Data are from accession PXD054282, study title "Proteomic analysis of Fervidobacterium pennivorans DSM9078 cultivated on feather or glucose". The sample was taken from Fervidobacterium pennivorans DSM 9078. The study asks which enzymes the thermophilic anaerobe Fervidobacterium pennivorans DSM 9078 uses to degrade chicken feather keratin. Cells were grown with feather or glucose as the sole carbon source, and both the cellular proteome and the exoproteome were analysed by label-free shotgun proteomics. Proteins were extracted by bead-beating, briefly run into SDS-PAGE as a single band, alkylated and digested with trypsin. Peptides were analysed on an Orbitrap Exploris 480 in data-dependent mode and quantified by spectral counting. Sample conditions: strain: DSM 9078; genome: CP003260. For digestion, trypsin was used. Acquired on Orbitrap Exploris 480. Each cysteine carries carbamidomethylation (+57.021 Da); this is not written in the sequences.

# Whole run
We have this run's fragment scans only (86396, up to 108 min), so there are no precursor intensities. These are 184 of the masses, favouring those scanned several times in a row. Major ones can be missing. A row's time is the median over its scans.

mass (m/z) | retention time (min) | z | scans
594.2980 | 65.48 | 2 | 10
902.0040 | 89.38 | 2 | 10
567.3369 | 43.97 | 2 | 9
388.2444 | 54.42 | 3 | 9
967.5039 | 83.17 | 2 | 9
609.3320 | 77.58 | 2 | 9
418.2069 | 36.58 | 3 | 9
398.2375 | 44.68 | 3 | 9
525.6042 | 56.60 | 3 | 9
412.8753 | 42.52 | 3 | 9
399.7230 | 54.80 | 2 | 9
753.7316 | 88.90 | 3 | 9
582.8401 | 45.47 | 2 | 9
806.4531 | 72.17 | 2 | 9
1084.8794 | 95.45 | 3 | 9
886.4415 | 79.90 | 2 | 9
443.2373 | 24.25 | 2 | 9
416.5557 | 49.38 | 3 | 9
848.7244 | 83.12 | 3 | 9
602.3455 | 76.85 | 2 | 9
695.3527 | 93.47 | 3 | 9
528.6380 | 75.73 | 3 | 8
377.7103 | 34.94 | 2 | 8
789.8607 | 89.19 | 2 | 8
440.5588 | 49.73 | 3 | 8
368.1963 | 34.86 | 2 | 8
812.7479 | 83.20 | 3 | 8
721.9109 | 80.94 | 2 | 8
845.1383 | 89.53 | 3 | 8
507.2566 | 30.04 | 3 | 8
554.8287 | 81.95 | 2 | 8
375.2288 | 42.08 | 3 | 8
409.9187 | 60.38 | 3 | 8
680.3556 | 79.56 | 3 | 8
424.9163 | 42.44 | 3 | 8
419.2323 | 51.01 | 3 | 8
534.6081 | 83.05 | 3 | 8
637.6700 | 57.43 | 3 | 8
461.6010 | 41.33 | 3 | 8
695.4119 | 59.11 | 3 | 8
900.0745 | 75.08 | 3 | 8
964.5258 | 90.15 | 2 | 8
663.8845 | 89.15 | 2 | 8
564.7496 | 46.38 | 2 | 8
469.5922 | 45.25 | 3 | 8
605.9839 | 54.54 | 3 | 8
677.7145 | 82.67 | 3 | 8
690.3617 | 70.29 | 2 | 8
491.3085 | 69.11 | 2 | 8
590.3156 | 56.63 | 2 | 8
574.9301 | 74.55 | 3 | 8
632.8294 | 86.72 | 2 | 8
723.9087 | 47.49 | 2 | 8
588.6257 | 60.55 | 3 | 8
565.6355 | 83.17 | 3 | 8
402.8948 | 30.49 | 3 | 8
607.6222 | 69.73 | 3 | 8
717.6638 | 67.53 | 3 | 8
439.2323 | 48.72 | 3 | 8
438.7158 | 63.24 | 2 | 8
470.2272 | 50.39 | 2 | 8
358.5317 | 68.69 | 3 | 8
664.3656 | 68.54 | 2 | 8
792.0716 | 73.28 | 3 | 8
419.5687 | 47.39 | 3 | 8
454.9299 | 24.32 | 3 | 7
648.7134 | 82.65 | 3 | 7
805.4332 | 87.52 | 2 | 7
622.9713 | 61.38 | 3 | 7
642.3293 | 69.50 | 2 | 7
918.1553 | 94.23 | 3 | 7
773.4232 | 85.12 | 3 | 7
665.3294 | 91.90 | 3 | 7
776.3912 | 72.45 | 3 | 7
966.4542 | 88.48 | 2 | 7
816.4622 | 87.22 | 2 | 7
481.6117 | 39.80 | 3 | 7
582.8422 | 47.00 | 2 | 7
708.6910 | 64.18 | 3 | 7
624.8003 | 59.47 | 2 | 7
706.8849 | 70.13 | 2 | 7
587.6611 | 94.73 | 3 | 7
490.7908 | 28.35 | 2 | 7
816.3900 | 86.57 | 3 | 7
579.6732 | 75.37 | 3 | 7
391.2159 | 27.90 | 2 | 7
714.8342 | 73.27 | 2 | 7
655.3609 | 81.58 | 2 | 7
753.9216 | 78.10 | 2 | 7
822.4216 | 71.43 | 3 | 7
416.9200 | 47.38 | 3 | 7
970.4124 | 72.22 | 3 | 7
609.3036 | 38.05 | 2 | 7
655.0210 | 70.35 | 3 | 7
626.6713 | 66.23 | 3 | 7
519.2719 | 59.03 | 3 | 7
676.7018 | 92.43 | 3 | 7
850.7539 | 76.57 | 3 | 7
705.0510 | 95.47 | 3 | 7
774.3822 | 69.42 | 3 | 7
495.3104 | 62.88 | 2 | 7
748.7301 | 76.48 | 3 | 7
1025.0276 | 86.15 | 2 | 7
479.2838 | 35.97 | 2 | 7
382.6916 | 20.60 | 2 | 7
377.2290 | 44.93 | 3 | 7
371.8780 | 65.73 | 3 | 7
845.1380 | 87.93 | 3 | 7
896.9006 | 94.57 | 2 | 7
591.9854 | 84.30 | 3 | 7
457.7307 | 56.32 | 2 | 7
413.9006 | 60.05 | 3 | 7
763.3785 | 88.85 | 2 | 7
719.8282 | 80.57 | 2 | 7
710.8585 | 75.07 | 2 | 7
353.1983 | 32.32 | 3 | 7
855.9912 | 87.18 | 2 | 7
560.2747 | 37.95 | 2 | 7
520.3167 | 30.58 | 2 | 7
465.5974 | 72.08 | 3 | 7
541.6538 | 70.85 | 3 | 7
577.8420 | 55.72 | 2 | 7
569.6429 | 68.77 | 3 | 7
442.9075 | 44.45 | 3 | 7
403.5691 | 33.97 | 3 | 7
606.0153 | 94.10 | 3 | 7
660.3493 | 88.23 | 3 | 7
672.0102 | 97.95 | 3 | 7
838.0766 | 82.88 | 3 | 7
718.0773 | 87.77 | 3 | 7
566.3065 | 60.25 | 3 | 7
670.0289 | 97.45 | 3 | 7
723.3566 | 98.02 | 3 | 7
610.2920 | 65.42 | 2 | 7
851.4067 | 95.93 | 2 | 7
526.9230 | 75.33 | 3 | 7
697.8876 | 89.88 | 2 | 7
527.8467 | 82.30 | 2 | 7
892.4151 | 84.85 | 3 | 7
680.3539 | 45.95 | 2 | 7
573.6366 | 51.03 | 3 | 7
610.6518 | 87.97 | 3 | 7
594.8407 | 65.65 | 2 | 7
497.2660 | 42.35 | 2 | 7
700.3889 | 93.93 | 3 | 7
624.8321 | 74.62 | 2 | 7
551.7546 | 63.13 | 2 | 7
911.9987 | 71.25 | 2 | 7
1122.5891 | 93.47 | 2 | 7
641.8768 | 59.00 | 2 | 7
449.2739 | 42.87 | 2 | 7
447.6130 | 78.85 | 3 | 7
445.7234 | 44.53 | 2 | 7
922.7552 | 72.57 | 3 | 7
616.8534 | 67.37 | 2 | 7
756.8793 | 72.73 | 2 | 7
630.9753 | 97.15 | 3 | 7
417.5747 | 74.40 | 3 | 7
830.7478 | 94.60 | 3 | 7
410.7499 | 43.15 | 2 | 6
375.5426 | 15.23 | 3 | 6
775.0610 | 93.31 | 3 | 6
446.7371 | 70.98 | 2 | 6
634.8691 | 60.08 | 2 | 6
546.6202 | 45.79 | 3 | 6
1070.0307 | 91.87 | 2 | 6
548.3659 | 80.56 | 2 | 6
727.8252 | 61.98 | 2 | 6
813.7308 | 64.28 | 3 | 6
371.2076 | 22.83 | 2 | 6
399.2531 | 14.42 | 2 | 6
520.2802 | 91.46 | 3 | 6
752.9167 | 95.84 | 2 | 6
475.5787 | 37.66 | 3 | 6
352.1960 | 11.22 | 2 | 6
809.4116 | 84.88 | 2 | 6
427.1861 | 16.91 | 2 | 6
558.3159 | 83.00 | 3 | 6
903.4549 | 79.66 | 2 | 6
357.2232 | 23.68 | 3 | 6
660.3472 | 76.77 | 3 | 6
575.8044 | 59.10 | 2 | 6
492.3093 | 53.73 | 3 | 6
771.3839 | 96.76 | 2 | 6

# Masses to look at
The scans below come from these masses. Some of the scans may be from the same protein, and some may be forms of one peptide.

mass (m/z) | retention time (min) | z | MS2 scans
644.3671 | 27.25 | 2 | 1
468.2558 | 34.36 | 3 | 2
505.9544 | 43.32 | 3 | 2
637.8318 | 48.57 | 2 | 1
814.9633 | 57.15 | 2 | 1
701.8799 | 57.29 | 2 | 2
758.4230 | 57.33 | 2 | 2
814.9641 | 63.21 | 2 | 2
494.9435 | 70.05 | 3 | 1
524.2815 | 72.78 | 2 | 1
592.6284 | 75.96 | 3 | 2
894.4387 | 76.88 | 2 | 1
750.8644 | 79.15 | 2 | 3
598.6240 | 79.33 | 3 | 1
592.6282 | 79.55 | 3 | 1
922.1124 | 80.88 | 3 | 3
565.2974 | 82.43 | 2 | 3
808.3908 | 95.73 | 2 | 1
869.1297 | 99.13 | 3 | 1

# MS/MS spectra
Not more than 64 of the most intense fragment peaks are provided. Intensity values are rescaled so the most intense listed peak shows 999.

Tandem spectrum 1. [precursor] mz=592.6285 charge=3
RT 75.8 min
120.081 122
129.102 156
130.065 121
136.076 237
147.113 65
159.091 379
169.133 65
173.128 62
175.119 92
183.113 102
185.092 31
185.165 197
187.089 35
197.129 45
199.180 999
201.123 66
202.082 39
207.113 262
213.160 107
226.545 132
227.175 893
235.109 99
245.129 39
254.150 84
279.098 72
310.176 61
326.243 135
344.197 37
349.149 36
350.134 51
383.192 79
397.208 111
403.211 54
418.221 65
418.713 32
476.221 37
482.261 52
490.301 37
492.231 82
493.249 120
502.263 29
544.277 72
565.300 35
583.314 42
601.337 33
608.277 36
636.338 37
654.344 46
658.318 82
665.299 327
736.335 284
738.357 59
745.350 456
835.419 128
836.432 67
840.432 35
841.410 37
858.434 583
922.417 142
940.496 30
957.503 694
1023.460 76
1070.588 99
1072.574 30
Rank 1: LSAPVGEVTWAGDW[+3.9949]QR 90%
From: ABC-type dipeptide transport system, periplasmic component (Ferpe_0409, H9UAK6)
Assignments:
159.09,Imm-W
173.13,a2
175.12,y1
183.11,b2-H2O
201.12,b2
254.15,b3-H2O
383.19,int(PVGE)
476.22,y3-NH3
482.26,int(PVGEV)
493.25,y3
608.28,y4
636.34,b7-H2O
654.34,b7
665.30,y5
736.34,y6
922.42,y7
1023.46,y8

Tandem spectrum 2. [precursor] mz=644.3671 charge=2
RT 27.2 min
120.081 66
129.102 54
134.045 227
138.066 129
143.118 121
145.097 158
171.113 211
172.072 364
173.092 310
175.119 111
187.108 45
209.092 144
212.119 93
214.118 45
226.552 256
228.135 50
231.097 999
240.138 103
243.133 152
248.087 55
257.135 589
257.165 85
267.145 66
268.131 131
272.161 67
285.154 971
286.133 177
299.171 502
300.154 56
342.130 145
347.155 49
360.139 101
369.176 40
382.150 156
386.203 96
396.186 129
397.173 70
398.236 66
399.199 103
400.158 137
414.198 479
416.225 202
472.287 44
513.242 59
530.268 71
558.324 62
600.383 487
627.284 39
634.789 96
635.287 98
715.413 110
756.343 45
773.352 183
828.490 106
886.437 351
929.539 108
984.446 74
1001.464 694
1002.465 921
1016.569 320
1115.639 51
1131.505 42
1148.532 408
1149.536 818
Rank 1: TAVSTLDPTVRK 99%
From: ABC-type dipeptide transport system, periplasmic component (Ferpe_0409, H9UAK6)
Assignments:
129.10,y1-H2O
145.10,a2
173.09,b2
272.16,b3
558.32,y10^2
600.38,y5
715.41,y6
828.49,y7
929.54,y8
1016.57,y9
1115.64,y10

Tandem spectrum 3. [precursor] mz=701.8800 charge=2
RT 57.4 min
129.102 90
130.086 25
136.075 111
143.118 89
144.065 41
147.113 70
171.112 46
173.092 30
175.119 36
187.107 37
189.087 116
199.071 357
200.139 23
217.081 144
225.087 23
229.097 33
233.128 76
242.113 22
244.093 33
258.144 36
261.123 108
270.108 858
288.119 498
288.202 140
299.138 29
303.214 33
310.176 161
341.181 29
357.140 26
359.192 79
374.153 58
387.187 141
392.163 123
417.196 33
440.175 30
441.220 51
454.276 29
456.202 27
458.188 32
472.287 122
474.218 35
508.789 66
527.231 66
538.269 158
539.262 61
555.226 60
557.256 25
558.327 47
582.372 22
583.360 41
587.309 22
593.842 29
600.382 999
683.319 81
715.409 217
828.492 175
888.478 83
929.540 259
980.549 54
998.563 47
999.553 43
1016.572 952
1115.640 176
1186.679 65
Compared with scan 2, the neutral mass is about 115.03 Da heavier. Recurring here: that scan's y5, y6, y7, y8, y9, y10 and y10^2. Shifted by that mass: scan 2's b2 to 288.12 (b3 here), b3 to 387.19 (b4 here).
Rank 1: DTAVSTLDPTVRK 99%
From: ABC-type dipeptide transport system, periplasmic component (Ferpe_0409, H9UAK6)
Assignments:
129.10,y1-H2O
130.09,y1-NH3
143.12,int(AV-CO)
147.11,y1
171.11,int(AV)
173.09,int(TA)
187.11,int(VS)
189.09,a2
199.07,b2-H2O
217.08,b2
258.14,int(AVS)
270.11,b3-H2O
288.12,b3
303.21,y2
359.19,a4
387.19,b4
417.20,int(STLD)
454.28,int(PTVR)
474.22,b5
508.79,y9^2
557.26,b6-H2O
558.33,y10^2
582.37,y5-H2O
583.36,y5-NH3
593.84,y11^2
600.38,y5
715.41,y6
828.49,y7
929.54,y8
998.56,y9-H2O
999.55,y9-NH3
1016.57,y9
1115.64,y10
1186.68,y11

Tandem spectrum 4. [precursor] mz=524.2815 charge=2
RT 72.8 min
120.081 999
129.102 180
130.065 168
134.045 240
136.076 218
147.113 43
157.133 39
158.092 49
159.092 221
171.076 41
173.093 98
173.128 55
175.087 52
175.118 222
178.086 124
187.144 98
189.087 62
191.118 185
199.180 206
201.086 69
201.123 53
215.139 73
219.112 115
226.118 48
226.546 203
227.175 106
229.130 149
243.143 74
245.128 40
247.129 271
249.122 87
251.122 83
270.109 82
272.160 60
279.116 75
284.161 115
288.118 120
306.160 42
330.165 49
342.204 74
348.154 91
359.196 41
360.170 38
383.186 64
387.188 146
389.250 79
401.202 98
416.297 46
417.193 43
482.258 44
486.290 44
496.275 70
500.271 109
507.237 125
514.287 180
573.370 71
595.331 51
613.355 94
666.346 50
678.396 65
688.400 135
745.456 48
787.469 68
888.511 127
Rank 1: LLDTAVSTLD 99%
From: ABC-type dipeptide transport system, periplasmic component (Ferpe_0409, H9UAK6)
Assignments:
134.05,y1
199.18,a2
227.18,b2
247.13,y2
330.17,y3-H2O
342.20,b3
417.19,y4-H2O
486.29,a5
496.28,b5-H2O
514.29,b5
613.36,b6

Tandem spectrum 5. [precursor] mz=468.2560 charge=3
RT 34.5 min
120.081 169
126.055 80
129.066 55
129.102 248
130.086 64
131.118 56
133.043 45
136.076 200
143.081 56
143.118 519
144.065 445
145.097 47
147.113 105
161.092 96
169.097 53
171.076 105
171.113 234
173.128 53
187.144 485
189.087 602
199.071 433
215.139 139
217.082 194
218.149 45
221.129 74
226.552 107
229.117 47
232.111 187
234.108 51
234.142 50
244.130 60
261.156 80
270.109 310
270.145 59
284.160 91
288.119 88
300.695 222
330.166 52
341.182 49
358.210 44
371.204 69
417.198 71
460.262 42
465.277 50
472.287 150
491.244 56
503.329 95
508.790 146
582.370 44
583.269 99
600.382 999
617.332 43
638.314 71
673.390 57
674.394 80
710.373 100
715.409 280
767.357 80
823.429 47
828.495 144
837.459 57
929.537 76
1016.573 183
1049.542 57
The same neutral mass as scan 3, at another charge, but 23 min earlier. Recurring here: scan 3's b3, y1, y5, y6, y7, y8, y9 and y9^2.
Rank 1: DTAVSTLDPTVRK 99%
From: ABC-type dipeptide transport system, periplasmic component (Ferpe_0409, H9UAK6)
Assignments:
129.10,y1-H2O
130.09,y1-NH3
143.12,int(AV-CO)
147.11,y1
171.11,int(AV)
187.14,int(TL-CO)
189.09,a2
199.07,b2-H2O
215.14,int(TL)
217.08,b2
229.12,int(LD)
270.11,b3-H2O
288.12,b3
300.70,y5^2
330.17,int(TLD)
358.21,y6^2
417.20,int(STLD)
465.28,y8^2
503.33,y4
508.79,y9^2
582.37,y5-H2O
600.38,y5
715.41,y6
828.50,y7
929.54,y8
1016.57,y9

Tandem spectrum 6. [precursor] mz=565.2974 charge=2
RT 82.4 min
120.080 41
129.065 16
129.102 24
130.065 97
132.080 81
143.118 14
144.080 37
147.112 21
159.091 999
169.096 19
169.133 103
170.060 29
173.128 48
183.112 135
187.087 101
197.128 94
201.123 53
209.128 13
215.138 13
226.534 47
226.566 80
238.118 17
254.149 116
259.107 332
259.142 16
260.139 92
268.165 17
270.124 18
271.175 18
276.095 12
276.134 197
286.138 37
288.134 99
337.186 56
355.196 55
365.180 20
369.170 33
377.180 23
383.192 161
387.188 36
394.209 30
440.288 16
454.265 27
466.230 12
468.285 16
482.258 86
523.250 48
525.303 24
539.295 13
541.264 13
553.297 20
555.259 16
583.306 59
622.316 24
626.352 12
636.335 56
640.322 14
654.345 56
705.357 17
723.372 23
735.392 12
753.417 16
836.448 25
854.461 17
Relative to scan 1, the neutral mass is about 646.28 Da lighter. The peaks in common include that scan's b2 and b7. Shifted by that mass: scan 1's y7 to 276.13 (y2 here), y8 to 377.18 (y3 here).
Rank 1: LSAPVGEVTWA 99%
From: ABC-type dipeptide transport system, periplasmic component (Ferpe_0409, H9UAK6)
Assignments:
159.09,Imm-W
169.10,int(AP)
169.13,int(PV-CO)
173.13,a2
183.11,b2-H2O
197.13,int(PV)
201.12,b2
254.15,b3-H2O
260.14,int(TW-CO)
268.17,int(APV)
270.12,int(TW-H2O)
276.13,y2
286.14,int(VGE)
288.13,int(TW)
355.20,int(SAPV)
377.18,y3
383.19,int(PVGE)
387.19,int(GEVT)
440.29,a5
468.29,b5
482.26,int(PVGEV)
525.30,b6
583.31,int(PVGEVT)
626.35,a7
636.34,b7-H2O
654.35,b7
753.42,b8
836.45,b9-H2O
854.46,b9

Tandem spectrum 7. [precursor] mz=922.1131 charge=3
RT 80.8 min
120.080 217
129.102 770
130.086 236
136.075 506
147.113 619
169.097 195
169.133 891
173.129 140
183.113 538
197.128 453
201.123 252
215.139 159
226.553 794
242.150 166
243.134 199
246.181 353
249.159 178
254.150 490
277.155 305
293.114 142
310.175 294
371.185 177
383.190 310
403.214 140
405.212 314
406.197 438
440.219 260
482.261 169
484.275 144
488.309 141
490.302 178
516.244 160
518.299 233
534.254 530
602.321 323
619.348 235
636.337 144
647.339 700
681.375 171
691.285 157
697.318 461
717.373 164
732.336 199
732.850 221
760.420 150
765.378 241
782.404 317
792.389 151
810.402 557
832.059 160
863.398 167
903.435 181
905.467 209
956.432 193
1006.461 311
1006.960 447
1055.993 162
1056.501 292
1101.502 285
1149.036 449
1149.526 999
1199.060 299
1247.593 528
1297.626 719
Rank 1: LSAPVGEVTWAGDW[+15.9949]QRYDNDEIVK 20%; or LSAPVGEVTW[+15.9949]AGDWQRYDNDEIVK 15%; or something unlisted 65%
The site of the modification is ambiguous.
From: ABC-type dipeptide transport system, periplasmic component (Ferpe_0409, H9UAK6), if the peptide is right
Assignments (first sequence):
129.10,y1-H2O
130.09,y1-NH3
136.08,Imm-Y
147.11,y1
173.13,a2
183.11,b2-H2O
201.12,b2
246.18,y2
254.15,b3-H2O
383.19,int(PVGE)
482.26,int(PVGEV)
488.31,y4
516.24,int(EVTW)
636.34,b7-H2O
717.37,y6
1006.46,y16^2
1006.96,y16^2 iso1
1055.99,y17^2
1056.50,y17^2 iso1
1149.04,y19^2

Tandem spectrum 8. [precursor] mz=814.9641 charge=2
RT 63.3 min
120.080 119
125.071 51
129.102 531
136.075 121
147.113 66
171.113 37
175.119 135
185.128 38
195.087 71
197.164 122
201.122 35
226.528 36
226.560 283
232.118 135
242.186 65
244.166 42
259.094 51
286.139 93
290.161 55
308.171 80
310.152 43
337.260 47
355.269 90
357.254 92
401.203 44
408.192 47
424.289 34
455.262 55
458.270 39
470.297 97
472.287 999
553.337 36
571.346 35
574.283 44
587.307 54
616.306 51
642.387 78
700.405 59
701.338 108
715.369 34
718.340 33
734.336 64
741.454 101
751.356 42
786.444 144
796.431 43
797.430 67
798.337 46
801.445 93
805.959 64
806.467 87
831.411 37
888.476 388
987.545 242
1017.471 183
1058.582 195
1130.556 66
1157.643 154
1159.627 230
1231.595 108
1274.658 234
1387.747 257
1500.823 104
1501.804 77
Rank 1: KLLDTAVSTLDPTVR 99%
From: ABC-type dipeptide transport system, periplasmic component (Ferpe_0409, H9UAK6)
Assignments:
171.11,int(AV)
175.12,y1
201.12,int(TV)
242.19,b2
337.26,b3-H2O
355.27,b3
401.20,int(LDTA)
455.26,y4-NH3
470.30,b4
472.29,y4
553.34,b5-H2O
571.35,b5
642.39,b6
741.45,b7
801.45,y7
805.96,p-H2O^2
806.47,p-H2O^2 iso1
888.48,y8
987.55,y9
1058.58,y10
1157.64,b11
1159.63,y11
1274.66,y12
1387.75,y13
1500.82,y14

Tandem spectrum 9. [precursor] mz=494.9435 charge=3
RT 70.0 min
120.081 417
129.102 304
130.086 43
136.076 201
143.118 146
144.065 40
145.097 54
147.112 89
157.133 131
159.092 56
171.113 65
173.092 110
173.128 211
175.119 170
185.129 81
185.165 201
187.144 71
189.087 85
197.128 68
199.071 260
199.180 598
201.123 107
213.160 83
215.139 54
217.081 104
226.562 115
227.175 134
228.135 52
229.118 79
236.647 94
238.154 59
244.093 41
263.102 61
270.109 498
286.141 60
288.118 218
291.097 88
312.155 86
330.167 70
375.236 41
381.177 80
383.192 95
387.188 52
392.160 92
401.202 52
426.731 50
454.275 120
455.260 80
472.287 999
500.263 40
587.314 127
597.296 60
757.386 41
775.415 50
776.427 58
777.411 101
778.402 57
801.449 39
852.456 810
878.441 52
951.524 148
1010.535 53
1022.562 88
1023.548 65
Rank 1: LLDTAVS[-18.0106]TLDPTVR 15%; or LLDTAVST[-18.0106]LDPTVR 10%; or LLDT[-18.0106]AVSTLDPTVR 10%; or LLD[-18.0106]TAVSTLDPTVR 5%; or something unlisted 60%
The site of the modification is ambiguous.
From: ABC-type dipeptide transport system, periplasmic component (Ferpe_0409, H9UAK6), if the peptide is right
Assignments (first sequence):
143.12,int(AV-CO)
145.10,int(TA-CO)
171.11,int(AV)
173.09,int(TA)
173.13,int(TV-CO)
175.12,y1
187.14,int(TL-CO)
189.09,int(DT-CO)
197.13,int(TL-H2O)
199.07,int(DT-H2O)
199.18,a2
201.12,int(TV)
215.14,int(TL)
217.08,int(DT)
227.18,b2
228.14,y4-NH3^2
229.12,int(LD)
236.65,y4^2
270.11,int(DTA-H2O)
288.12,int(DTA)
312.16,int(LDT-H2O)
330.17,int(LDT)
375.24,y3
387.19,int(DTAV)
401.20,int(LDTA)
426.73,y8-H2O^2
454.28,y4-H2O
455.26,y4-NH3
472.29,y4
587.31,y5
801.45,y7
852.46,y8-H2O
951.52,y9-H2O
1022.56,y10-H2O
1023.55,y10-NH3

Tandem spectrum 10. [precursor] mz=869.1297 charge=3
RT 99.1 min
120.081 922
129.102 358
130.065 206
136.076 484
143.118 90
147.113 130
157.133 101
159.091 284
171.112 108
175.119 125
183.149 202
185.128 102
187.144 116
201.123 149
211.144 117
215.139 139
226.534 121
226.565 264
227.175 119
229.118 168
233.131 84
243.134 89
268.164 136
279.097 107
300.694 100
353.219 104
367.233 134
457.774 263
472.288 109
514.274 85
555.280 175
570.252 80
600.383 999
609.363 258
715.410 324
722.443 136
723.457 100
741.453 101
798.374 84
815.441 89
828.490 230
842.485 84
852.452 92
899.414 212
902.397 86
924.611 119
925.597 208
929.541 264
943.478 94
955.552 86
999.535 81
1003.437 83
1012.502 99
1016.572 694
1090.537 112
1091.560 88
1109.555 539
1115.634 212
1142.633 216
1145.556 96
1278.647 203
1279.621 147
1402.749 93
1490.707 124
Relative to scan 5, the neutral mass is about 1202.62 Da heavier. The peaks in common include that scan's y1, y5, y5^2, y6, y7, y8 and y9.
Rank 1: YDNDEIVKLLDTAVSTLDPTVRK 90%
From: ABC-type dipeptide transport system, periplasmic component (Ferpe_0409, H9UAK6)
Assignments:
129.10,y1-H2O
136.08,Imm-Y
147.11,y1
279.10,b2
300.69,y5^2
600.38,y5
715.41,y6
828.49,y7
929.54,y8
999.54,y9-NH3
1016.57,y9
1090.54,b9
1115.63,y10
1402.75,y13

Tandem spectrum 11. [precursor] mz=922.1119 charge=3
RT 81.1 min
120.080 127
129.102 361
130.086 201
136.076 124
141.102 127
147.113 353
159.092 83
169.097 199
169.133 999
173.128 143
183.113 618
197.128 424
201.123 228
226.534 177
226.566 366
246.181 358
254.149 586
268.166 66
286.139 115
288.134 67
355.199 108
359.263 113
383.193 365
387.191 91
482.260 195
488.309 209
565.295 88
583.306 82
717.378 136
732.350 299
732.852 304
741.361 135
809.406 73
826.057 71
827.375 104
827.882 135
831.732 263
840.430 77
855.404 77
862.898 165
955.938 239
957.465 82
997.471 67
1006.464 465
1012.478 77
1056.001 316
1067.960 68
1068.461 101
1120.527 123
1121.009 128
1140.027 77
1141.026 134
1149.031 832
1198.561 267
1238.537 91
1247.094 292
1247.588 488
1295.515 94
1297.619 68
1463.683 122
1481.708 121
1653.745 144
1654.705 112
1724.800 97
Against scan 1, this peptide measures about 988.45 Da heavier. The peaks in common include that scan's b2. Moved by the same mass: scan 1's y3 to 1481.71 (y11 here), y5 to 1653.75 (y13 here), y6 to 1724.80 (y14 here).
Rank 1: LSAPVGEVTWAGDW[+15.9949]QRYDNDEIVK 70%; or something unlisted 30%
From: ABC-type dipeptide transport system, periplasmic component (Ferpe_0409, H9UAK6), if the peptide is right
Assignments:
129.10,y1-H2O
130.09,y1-NH3
136.08,Imm-Y
141.10,int(AP-CO)
147.11,y1
159.09,Imm-W
169.10,int(AP)
169.13,int(PV-CO)
173.13,a2
183.11,b2-H2O
197.13,int(PV)
201.12,b2
246.18,y2
254.15,b3-H2O
268.17,int(APV)
286.14,int(VGE)
288.13,int(TW)
355.20,int(SAPV)
359.26,y3
383.19,int(PVGE)
387.19,int(GEVT)
482.26,int(PVGEV)
488.31,y4
583.31,int(PVGEVT)
717.38,y6
732.35,y11-H2O^2
732.85,y11-NH3^2
741.36,y11^2
827.38,y13^2
827.88,y13^2 iso1
831.73,y21^3
855.40,y22^3
862.90,y14^2
955.94,y15^2
997.47,y16-H2O^2
1006.46,y16^2
1056.00,y17^2
1120.53,y18^2
1140.03,y19-H2O^2
1149.03,y19^2
1198.56,y20^2
1247.09,y21^2
1247.59,y21^2 iso1
1463.68,y11-H2O
1481.71,y11
1653.75,y13
1724.80,y14

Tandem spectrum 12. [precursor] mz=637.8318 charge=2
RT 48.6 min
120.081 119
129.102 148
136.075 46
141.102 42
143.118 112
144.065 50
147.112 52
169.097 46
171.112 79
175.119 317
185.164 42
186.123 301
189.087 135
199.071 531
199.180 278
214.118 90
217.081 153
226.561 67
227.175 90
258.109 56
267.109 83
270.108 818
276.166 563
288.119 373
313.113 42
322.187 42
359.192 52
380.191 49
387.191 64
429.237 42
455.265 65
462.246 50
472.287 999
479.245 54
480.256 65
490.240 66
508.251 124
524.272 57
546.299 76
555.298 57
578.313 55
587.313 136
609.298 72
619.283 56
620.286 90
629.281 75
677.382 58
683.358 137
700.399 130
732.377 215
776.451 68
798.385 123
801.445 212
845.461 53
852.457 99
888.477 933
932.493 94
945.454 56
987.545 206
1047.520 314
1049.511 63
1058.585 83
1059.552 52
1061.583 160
Against scan 3, this peptide measures about 128.10 Da lighter. The peaks in common include scan 3's b2, b3 and b4. Moved by the same mass: scan 3's y2 to 175.12 (y1 here), y5 to 472.29 (y4 here), y6 to 587.31 (y5 here), y7 to 700.40 (y6 here), y8 to 801.45 (y7 here).
Rank 1: DTAVSTLDPTVR 99%
From: ABC-type dipeptide transport system, periplasmic component (Ferpe_0409, H9UAK6)
Assignments:
143.12,int(AV-CO)
171.11,int(AV)
175.12,y1
189.09,a2
199.07,b2-H2O
217.08,b2
270.11,b3-H2O
288.12,b3
359.19,a4
387.19,b4
455.27,y4-NH3
472.29,y4
587.31,y5
700.40,y6
801.45,y7
888.48,y8
987.55,y9
1058.59,y10

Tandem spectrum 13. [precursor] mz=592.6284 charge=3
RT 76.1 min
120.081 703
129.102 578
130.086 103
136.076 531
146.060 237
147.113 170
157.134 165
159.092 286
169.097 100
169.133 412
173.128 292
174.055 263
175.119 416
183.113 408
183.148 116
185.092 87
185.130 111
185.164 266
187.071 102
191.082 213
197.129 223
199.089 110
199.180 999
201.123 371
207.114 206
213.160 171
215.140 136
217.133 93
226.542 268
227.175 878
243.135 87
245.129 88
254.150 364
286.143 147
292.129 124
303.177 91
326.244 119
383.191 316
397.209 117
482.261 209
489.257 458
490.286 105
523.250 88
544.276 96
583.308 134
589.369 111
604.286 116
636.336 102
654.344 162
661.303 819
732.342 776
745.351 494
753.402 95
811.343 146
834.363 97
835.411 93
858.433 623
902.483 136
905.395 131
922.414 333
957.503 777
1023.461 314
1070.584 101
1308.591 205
The same precursor as scan 1 and at about the same time. A modification may sit on another residue here, which would move the fragments between the two sites. Recurring here: that scan's b2, b7, y1, y7 and y8.
Rank 1: LSAPVGEVTW[+3.9949]AGDWQR 90%
From: ABC-type dipeptide transport system, periplasmic component (Ferpe_0409, H9UAK6)
Assignments:
159.09,Imm-W
173.13,a2
175.12,y1
183.11,b2-H2O
201.12,b2
245.13,y3^2
254.15,b3-H2O
303.18,y2
383.19,int(PVGE)
482.26,int(PVGEV)
489.26,y3
583.31,int(PVGEVT)
604.29,y4
636.34,b7-H2O
654.34,b7
661.30,y5
732.34,y6
753.40,b8
905.40,y7-NH3
922.41,y7
1023.46,y8
1308.59,y11

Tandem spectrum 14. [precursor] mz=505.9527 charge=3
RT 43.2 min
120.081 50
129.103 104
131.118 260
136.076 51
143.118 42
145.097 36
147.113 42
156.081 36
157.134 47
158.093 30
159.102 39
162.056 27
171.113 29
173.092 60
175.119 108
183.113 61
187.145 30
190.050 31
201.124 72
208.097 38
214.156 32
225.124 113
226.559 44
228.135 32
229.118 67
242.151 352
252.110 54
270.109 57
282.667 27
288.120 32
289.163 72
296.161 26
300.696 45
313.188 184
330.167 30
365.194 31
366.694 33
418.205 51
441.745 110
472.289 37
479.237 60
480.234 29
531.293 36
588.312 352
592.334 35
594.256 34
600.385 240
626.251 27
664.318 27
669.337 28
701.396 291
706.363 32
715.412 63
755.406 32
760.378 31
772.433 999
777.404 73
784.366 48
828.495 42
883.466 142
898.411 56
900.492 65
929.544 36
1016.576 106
Compared with scan 5, this peptide measures about 113.09 Da heavier. The peaks in common include scan 5's y1, y5, y5^2, y6, y7, y8 and y9. Moved by the same mass: that scan's b2 to 330.17 (b3 here).
Rank 1: LDTAVSTLDPTVRK 90%
From: ABC-type dipeptide transport system, periplasmic component (Ferpe_0409, H9UAK6)
Assignments:
129.10,y1-H2O
147.11,y1
201.12,a2
229.12,b2
300.70,y5^2
330.17,b3
600.39,y5
715.41,y6
828.50,y7
929.54,y8
1016.58,y9

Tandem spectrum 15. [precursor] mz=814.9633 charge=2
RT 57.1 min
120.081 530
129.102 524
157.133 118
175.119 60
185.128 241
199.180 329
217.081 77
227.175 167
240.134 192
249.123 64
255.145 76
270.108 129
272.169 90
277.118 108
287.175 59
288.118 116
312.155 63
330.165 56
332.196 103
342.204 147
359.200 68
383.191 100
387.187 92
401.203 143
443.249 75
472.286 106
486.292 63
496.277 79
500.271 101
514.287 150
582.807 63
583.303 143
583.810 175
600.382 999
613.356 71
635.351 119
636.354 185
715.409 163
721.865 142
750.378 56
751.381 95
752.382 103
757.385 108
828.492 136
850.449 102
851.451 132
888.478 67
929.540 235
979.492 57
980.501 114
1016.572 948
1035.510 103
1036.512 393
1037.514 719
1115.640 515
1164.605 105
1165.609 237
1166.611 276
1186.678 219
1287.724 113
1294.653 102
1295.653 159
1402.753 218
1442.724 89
Compared with scan 14, this peptide measures about 113.08 Da heavier. Shared peaks include scan 14's y5, y6, y7, y8 and y9. Shifted by that mass: that scan's b3 to 443.25 (b4 here).
Rank 1: LLDTAVSTLDPTVRK 99%
From: ABC-type dipeptide transport system, periplasmic component (Ferpe_0409, H9UAK6)
Assignments:
129.10,y1-H2O
199.18,a2
217.08,int(DT)
227.18,b2
270.11,int(DTA-H2O)
288.12,int(DTA)
312.16,int(LDT-H2O)
330.17,int(LDT)
342.20,b3
387.19,int(DTAV)
401.20,int(LDTA)
443.25,b4
486.29,a5
496.28,b5-H2O
500.27,y9-NH3^2
514.29,b5
600.38,y5
613.36,b6
715.41,y6
828.49,y7
929.54,y8
1016.57,y9
1115.64,y10
1186.68,y11
1287.72,y12
1402.75,y13

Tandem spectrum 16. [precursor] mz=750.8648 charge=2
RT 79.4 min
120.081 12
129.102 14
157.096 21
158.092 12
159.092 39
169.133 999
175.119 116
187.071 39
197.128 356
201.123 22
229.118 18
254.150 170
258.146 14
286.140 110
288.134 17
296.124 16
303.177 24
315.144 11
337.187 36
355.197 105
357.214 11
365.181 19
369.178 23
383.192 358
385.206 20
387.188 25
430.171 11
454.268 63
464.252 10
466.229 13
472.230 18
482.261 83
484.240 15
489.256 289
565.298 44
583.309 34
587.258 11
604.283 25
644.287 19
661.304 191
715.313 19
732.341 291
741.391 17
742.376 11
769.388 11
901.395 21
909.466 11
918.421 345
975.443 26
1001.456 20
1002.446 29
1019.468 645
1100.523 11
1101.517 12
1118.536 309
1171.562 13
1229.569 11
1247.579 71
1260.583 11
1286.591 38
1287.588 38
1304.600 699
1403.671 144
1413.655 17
Against scan 13, the neutral mass is about 275.15 Da lighter. Recurring here: scan 13's y1, y2, y3, y4, y5 and y6.
Rank 1: PVGEVTWAGDWQR 99%
From: ABC-type dipeptide transport system, periplasmic component (Ferpe_0409, H9UAK6)
Assignments:
129.10,int(VG-CO)
157.10,int(VG)
158.09,y1-NH3
159.09,Imm-W
169.13,a2
175.12,y1
187.07,int(GE)
197.13,b2
201.12,int(VT)
229.12,int(EV)
254.15,b3
286.14,int(VGE)
288.13,int(TW)
303.18,y2
315.14,int(WQ)
355.20,a4
365.18,b4-H2O
383.19,b4
385.21,int(VGEV)
387.19,int(GEVT)
430.17,int(DWQ)
454.27,a5
464.25,b5-H2O
472.23,y3-NH3
482.26,b5
489.26,y3
565.30,b6-H2O
583.31,b6
587.26,y4-NH3
604.28,y4
661.30,y5
715.31,y6-NH3
732.34,y6
741.39,a7
769.39,b7
901.40,y7-NH3
918.42,y7
1001.46,y8-H2O
1002.45,y8-NH3
1019.47,y8
1100.52,y9-H2O
1101.52,y9-NH3
1118.54,y9
1229.57,y10-H2O
1247.58,y10
1286.59,y11-H2O
1287.59,y11-H2O iso1
1304.60,y11
1403.67,y12

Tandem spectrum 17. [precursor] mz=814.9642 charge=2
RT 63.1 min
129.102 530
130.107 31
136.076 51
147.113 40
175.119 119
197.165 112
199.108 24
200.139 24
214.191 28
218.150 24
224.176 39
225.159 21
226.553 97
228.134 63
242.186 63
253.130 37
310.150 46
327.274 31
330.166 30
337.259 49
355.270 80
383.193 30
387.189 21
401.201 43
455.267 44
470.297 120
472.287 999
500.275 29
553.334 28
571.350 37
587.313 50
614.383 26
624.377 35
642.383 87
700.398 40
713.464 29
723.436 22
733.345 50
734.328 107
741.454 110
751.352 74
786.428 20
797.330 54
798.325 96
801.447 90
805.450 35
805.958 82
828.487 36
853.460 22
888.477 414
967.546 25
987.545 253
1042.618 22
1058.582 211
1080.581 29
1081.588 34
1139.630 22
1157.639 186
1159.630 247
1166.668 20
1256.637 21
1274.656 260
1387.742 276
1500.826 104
The same precursor as scan 8 and at about the same time. The peaks in common include scan 8's y7, y8, y9, y10, y11, y12, y13 and y14.
Rank 1: KLLDTAVSTLDPTVR 99%
From: ABC-type dipeptide transport system, periplasmic component (Ferpe_0409, H9UAK6)
Assignments:
175.12,y1
199.11,int(PT)
214.19,a2
224.18,b2-H2O
225.16,b2-NH3
242.19,b2
327.27,a3
330.17,int(LDT)
337.26,b3-H2O
355.27,b3
387.19,int(DTAV)
401.20,int(LDTA)
470.30,b4
472.29,y4
553.33,b5-H2O
571.35,b5
587.31,y5
614.38,a6
642.38,b6
700.40,y6
723.44,b7-H2O
741.45,b7
801.45,y7
805.96,p-H2O^2
828.49,b8
888.48,y8
987.55,y9
1042.62,b10
1058.58,y10
1139.63,b11-H2O
1157.64,b11
1159.63,y11
1256.64,y12-H2O
1274.66,y12
1387.74,y13
1500.83,y14

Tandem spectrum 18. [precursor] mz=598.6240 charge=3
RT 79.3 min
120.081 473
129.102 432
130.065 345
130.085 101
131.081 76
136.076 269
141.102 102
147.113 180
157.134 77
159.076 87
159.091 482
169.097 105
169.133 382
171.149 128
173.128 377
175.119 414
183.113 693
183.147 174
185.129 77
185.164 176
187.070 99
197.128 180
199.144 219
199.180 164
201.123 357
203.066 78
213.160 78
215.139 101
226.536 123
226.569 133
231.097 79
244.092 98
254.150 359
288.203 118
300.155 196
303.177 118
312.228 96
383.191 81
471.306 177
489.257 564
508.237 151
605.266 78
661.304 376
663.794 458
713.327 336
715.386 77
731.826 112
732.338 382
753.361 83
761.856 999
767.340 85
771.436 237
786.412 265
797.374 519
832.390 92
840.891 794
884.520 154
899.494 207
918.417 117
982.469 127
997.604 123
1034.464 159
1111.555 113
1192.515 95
Against scan 13, this peptide measures about 17.99 Da heavier. Shared peaks include scan 13's b2, y1, y2, y3, y5 and y6.
Rank 1: LSAPVGEVTWAGDWQR + a sodium ion in place of a proton (+21.982 Da) (site open) 90%
From: ABC-type dipeptide transport system, periplasmic component (Ferpe_0409, H9UAK6)
Assignments:
131.08,int(SA-CO)
141.10,int(AP-CO)
159.08,int(SA)
159.09,Imm-W
169.10,int(AP)
169.13,int(PV-CO)
173.13,a2
175.12,y1
183.11,b2-H2O
197.13,int(PV)
201.12,b2
244.09,int(AGD)
254.15,b3-H2O
303.18,y2
489.26,y3
508.24,y13^3
661.30,y5
663.79,y11^2
713.33,y12^2
732.34,y6
761.86,y13^2
797.37,y14^2
840.89,y15^2
918.42,y7

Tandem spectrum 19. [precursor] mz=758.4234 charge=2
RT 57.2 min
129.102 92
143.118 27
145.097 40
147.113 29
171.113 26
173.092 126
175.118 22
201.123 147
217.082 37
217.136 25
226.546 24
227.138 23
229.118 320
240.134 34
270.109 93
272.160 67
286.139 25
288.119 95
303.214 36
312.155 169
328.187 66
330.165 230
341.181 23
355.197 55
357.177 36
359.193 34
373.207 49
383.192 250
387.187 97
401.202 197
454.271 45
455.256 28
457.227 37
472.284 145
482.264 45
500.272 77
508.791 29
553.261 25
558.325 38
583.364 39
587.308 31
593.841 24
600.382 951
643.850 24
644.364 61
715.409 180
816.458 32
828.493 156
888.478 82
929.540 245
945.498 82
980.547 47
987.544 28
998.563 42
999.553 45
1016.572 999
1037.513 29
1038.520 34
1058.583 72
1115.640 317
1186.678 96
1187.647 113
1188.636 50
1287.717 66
The same neutral mass as scan 14, at another charge, but 14 min later. Shared peaks include scan 14's b2, b3, y1, y5, y6, y7, y8 and y9.
Rank 1: LDTAVSTLDPTVRK 99%
From: ABC-type dipeptide transport system, periplasmic component (Ferpe_0409, H9UAK6)
Assignments:
129.10,y1-H2O
143.12,int(AV-CO)
145.10,int(TA-CO)
147.11,y1
171.11,int(AV)
173.09,int(TA)
201.12,a2
217.08,int(DT)
229.12,b2
270.11,int(DTA-H2O)
272.16,int(TAV)
288.12,int(DTA)
303.21,y2
312.16,b3-H2O
330.17,b3
359.19,int(TAVS)
373.21,a4
383.19,b4-H2O
387.19,int(DTAV)
401.20,b4
482.26,b5-H2O
500.27,b5
508.79,y9^2
558.33,y10^2
587.31,b6
593.84,y11^2
600.38,y5
644.36,y12^2
715.41,y6
828.49,y7
929.54,y8
998.56,y9-H2O
999.55,y9-NH3
1016.57,y9
1115.64,y10
1186.68,y11
1287.72,y12

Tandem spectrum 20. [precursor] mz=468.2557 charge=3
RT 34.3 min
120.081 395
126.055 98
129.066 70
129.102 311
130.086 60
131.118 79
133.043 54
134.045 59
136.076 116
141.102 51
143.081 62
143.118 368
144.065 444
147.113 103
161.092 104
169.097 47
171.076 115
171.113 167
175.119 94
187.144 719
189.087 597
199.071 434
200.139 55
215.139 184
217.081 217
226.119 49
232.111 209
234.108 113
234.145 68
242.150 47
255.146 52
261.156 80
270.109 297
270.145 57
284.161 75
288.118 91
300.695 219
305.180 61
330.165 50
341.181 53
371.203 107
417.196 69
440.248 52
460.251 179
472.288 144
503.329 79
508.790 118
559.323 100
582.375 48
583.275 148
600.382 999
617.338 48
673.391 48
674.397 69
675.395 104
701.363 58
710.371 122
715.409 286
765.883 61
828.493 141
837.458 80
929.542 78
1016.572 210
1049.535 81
The same neutral mass as scan 3, in a different charge state, but 23 min earlier. Recurring here: scan 3's b3, y1, y5, y6, y7, y8, y9 and y9^2.
Rank 1: DTAVSTLDPTVRK 99%
From: ABC-type dipeptide transport system, periplasmic component (Ferpe_0409, H9UAK6)
Assignments:
129.10,y1-H2O
130.09,y1-NH3
147.11,y1
189.09,a2
199.07,b2-H2O
217.08,b2
270.11,b3-H2O
288.12,b3
300.70,y5^2
330.17,int(TLD)
417.20,int(STLD)
503.33,y4
508.79,y9^2
582.38,y5-H2O
600.38,y5
715.41,y6
828.49,y7
929.54,y8
1016.57,y9

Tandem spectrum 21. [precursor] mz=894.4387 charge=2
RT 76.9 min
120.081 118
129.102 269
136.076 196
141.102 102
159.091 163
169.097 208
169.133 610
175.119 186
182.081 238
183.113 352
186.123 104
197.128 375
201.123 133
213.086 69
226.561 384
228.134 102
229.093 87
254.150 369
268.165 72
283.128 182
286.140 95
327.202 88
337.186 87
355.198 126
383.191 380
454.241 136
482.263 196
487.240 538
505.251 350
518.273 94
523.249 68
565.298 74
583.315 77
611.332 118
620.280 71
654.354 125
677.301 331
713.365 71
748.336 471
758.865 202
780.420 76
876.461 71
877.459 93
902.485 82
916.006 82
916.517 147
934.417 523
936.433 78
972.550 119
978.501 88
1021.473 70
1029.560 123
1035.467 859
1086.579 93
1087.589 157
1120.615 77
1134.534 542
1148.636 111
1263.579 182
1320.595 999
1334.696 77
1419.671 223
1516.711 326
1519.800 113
Relative to scan 18, the neutral mass is about 5.99 Da lighter. Shared peaks include that scan's b2 and y1. Moved by the same mass, divided by the ion's charge: scan 18's y13^2 to 758.87.
Rank 1: LSAPVGEVTWAGDW[+15.9949]QR 75%; or something unlisted 25%
From: ABC-type dipeptide transport system, periplasmic component (Ferpe_0409, H9UAK6), if the peptide is right
Assignments:
141.10,int(AP-CO)
159.09,Imm-W
169.10,int(AP)
169.13,int(PV-CO)
175.12,y1
183.11,b2-H2O
197.13,int(PV)
201.12,b2
254.15,b3-H2O
268.17,int(APV)
286.14,int(VGE)
355.20,int(SAPV)
383.19,int(PVGE)
482.26,int(PVGEV)
487.24,y3-H2O
505.25,y3
620.28,y4
654.35,b7
677.30,y5
748.34,y6
758.87,y13^2
934.42,y7
1035.47,y8
1134.53,y9
1263.58,y10
1320.60,y11
1419.67,y12
1516.71,y13

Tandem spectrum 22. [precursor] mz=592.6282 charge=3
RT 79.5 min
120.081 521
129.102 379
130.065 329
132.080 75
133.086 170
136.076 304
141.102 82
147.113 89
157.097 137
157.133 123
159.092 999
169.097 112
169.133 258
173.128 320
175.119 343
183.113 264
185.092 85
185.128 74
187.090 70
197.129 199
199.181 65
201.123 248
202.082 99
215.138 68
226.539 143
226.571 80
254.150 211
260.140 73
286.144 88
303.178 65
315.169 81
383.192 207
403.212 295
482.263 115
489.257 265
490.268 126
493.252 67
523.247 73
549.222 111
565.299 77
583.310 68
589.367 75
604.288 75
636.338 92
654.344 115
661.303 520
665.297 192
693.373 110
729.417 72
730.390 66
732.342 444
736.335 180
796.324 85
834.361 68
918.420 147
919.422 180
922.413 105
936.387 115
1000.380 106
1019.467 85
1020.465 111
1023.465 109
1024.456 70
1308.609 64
The same precursor as scan 13, but 3 min later. The peaks in common include scan 13's y1, y2, y3, y4, y5, y6, y7 and y8.
Rank 1: LSAPVGEVTW[+3.9949]AGDWQR 80%; or something unlisted 20%
From: ABC-type dipeptide transport system, periplasmic component (Ferpe_0409, H9UAK6), if the peptide is right
Assignments:
159.09,Imm-W
173.13,a2
175.12,y1
183.11,b2-H2O
201.12,b2
254.15,b3-H2O
303.18,y2
383.19,int(PVGE)
482.26,int(PVGEV)
489.26,y3
583.31,int(PVGEVT)
604.29,y4
636.34,b7-H2O
654.34,b7
661.30,y5
732.34,y6
922.41,y7
1023.47,y8

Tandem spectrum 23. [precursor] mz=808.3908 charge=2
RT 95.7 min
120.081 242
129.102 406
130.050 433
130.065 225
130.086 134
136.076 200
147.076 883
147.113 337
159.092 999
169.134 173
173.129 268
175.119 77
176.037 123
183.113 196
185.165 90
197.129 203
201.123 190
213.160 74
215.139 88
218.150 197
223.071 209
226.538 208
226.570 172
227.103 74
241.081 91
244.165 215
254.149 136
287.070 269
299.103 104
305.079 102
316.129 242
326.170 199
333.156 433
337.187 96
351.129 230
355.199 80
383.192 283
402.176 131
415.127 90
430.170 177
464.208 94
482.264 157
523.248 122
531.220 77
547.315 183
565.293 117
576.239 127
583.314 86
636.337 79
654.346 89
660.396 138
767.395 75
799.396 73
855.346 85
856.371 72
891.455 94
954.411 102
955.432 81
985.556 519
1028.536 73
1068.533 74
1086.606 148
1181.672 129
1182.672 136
Compared with scan 1, the neutral mass is about 160.10 Da lighter. Shared peaks include scan 1's b2 and b7. Moved by the same mass: scan 1's y3 to 333.16 (y2 here), y6 to 576.24 (y5 here).
Rank 1: LSAPVGEVTWAGDWQ 90%
From: ABC-type dipeptide transport system, periplasmic component (Ferpe_0409, H9UAK6)
Assignments:
130.05,y1-NH3
147.08,y1
159.09,Imm-W
173.13,a2
183.11,b2-H2O
201.12,b2
244.17,a3
254.15,b3-H2O
316.13,y2-NH3
333.16,y2
355.20,int(SAPV)
383.19,int(PVGE)
430.17,y3-H2O
482.26,int(PVGEV)
576.24,y5
636.34,b7-H2O
654.35,b7

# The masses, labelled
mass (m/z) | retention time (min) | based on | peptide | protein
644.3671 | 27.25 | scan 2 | TAVSTLDPTVRK | ABC-type dipeptide transport system, periplasmic component (H9UAK6)
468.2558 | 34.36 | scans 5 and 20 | DTAVSTLDPTVRK | ABC-type dipeptide transport system, periplasmic component (H9UAK6)
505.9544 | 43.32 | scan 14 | LDTAVSTLDPTVRK | ABC-type dipeptide transport system, periplasmic component (H9UAK6)
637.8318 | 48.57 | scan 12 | DTAVSTLDPTVR | ABC-type dipeptide transport system, periplasmic component (H9UAK6)
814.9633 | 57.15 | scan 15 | LLDTAVSTLDPTVRK | ABC-type dipeptide transport system, periplasmic component (H9UAK6)
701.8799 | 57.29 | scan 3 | DTAVSTLDPTVRK | ABC-type dipeptide transport system, periplasmic component (H9UAK6)
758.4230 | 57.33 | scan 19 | LDTAVSTLDPTVRK | ABC-type dipeptide transport system, periplasmic component (H9UAK6)
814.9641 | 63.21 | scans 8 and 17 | KLLDTAVSTLDPTVR | ABC-type dipeptide transport system, periplasmic component (H9UAK6)
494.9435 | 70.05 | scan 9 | LLDTAVS[-18.0106]TLDPTVR (only a guess) | ABC-type dipeptide transport system, periplasmic component (H9UAK6), if the peptide is right
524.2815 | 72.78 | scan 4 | LLDTAVSTLD | ABC-type dipeptide transport system, periplasmic component (H9UAK6)
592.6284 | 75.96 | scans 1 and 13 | LSAPVGEVTW[+3.9949]AGDWQR | ABC-type dipeptide transport system, periplasmic component (H9UAK6)
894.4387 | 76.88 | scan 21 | LSAPVGEVTWAGDW[+15.9949]QR (uncertain) | ABC-type dipeptide transport system, periplasmic component (H9UAK6), if the peptide is right
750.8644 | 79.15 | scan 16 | PVGEVTWAGDWQR | ABC-type dipeptide transport system, periplasmic component (H9UAK6)
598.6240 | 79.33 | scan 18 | LSAPVGEVTWAGDWQR with a sodium ion in place of a proton (+21.982 Da); the site is not settled | ABC-type dipeptide transport system, periplasmic component (H9UAK6)
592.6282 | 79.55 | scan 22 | LSAPVGEVTW[+3.9949]AGDWQR (uncertain) | ABC-type dipeptide transport system, periplasmic component (H9UAK6), if the peptide is right
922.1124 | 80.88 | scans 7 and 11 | LSAPVGEVTWAGDW[+15.9949]QRYDNDEIVK (uncertain) | ABC-type dipeptide transport system, periplasmic component (H9UAK6), if the peptide is right
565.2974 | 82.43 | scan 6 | LSAPVGEVTWA | ABC-type dipeptide transport system, periplasmic component (H9UAK6)
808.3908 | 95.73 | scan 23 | LSAPVGEVTWAGDWQ | ABC-type dipeptide transport system, periplasmic component (H9UAK6)
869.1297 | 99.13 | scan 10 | YDNDEIVKLLDTAVSTLDPTVRK | ABC-type dipeptide transport system, periplasmic component (H9UAK6)

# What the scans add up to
- Scans 1, 2, 3, 4, 5, 6, 8, 10, 12, 13, 14, 15, 16, 17, 18, 19, 20 and 23: 12 peptides of ABC-type dipeptide transport system, periplasmic component (Ferpe_0409, H9UAK6). These scans cover residues 468-506 of its 604 residues. Scans 7, 9, 11, 21 and 22 may belong here too.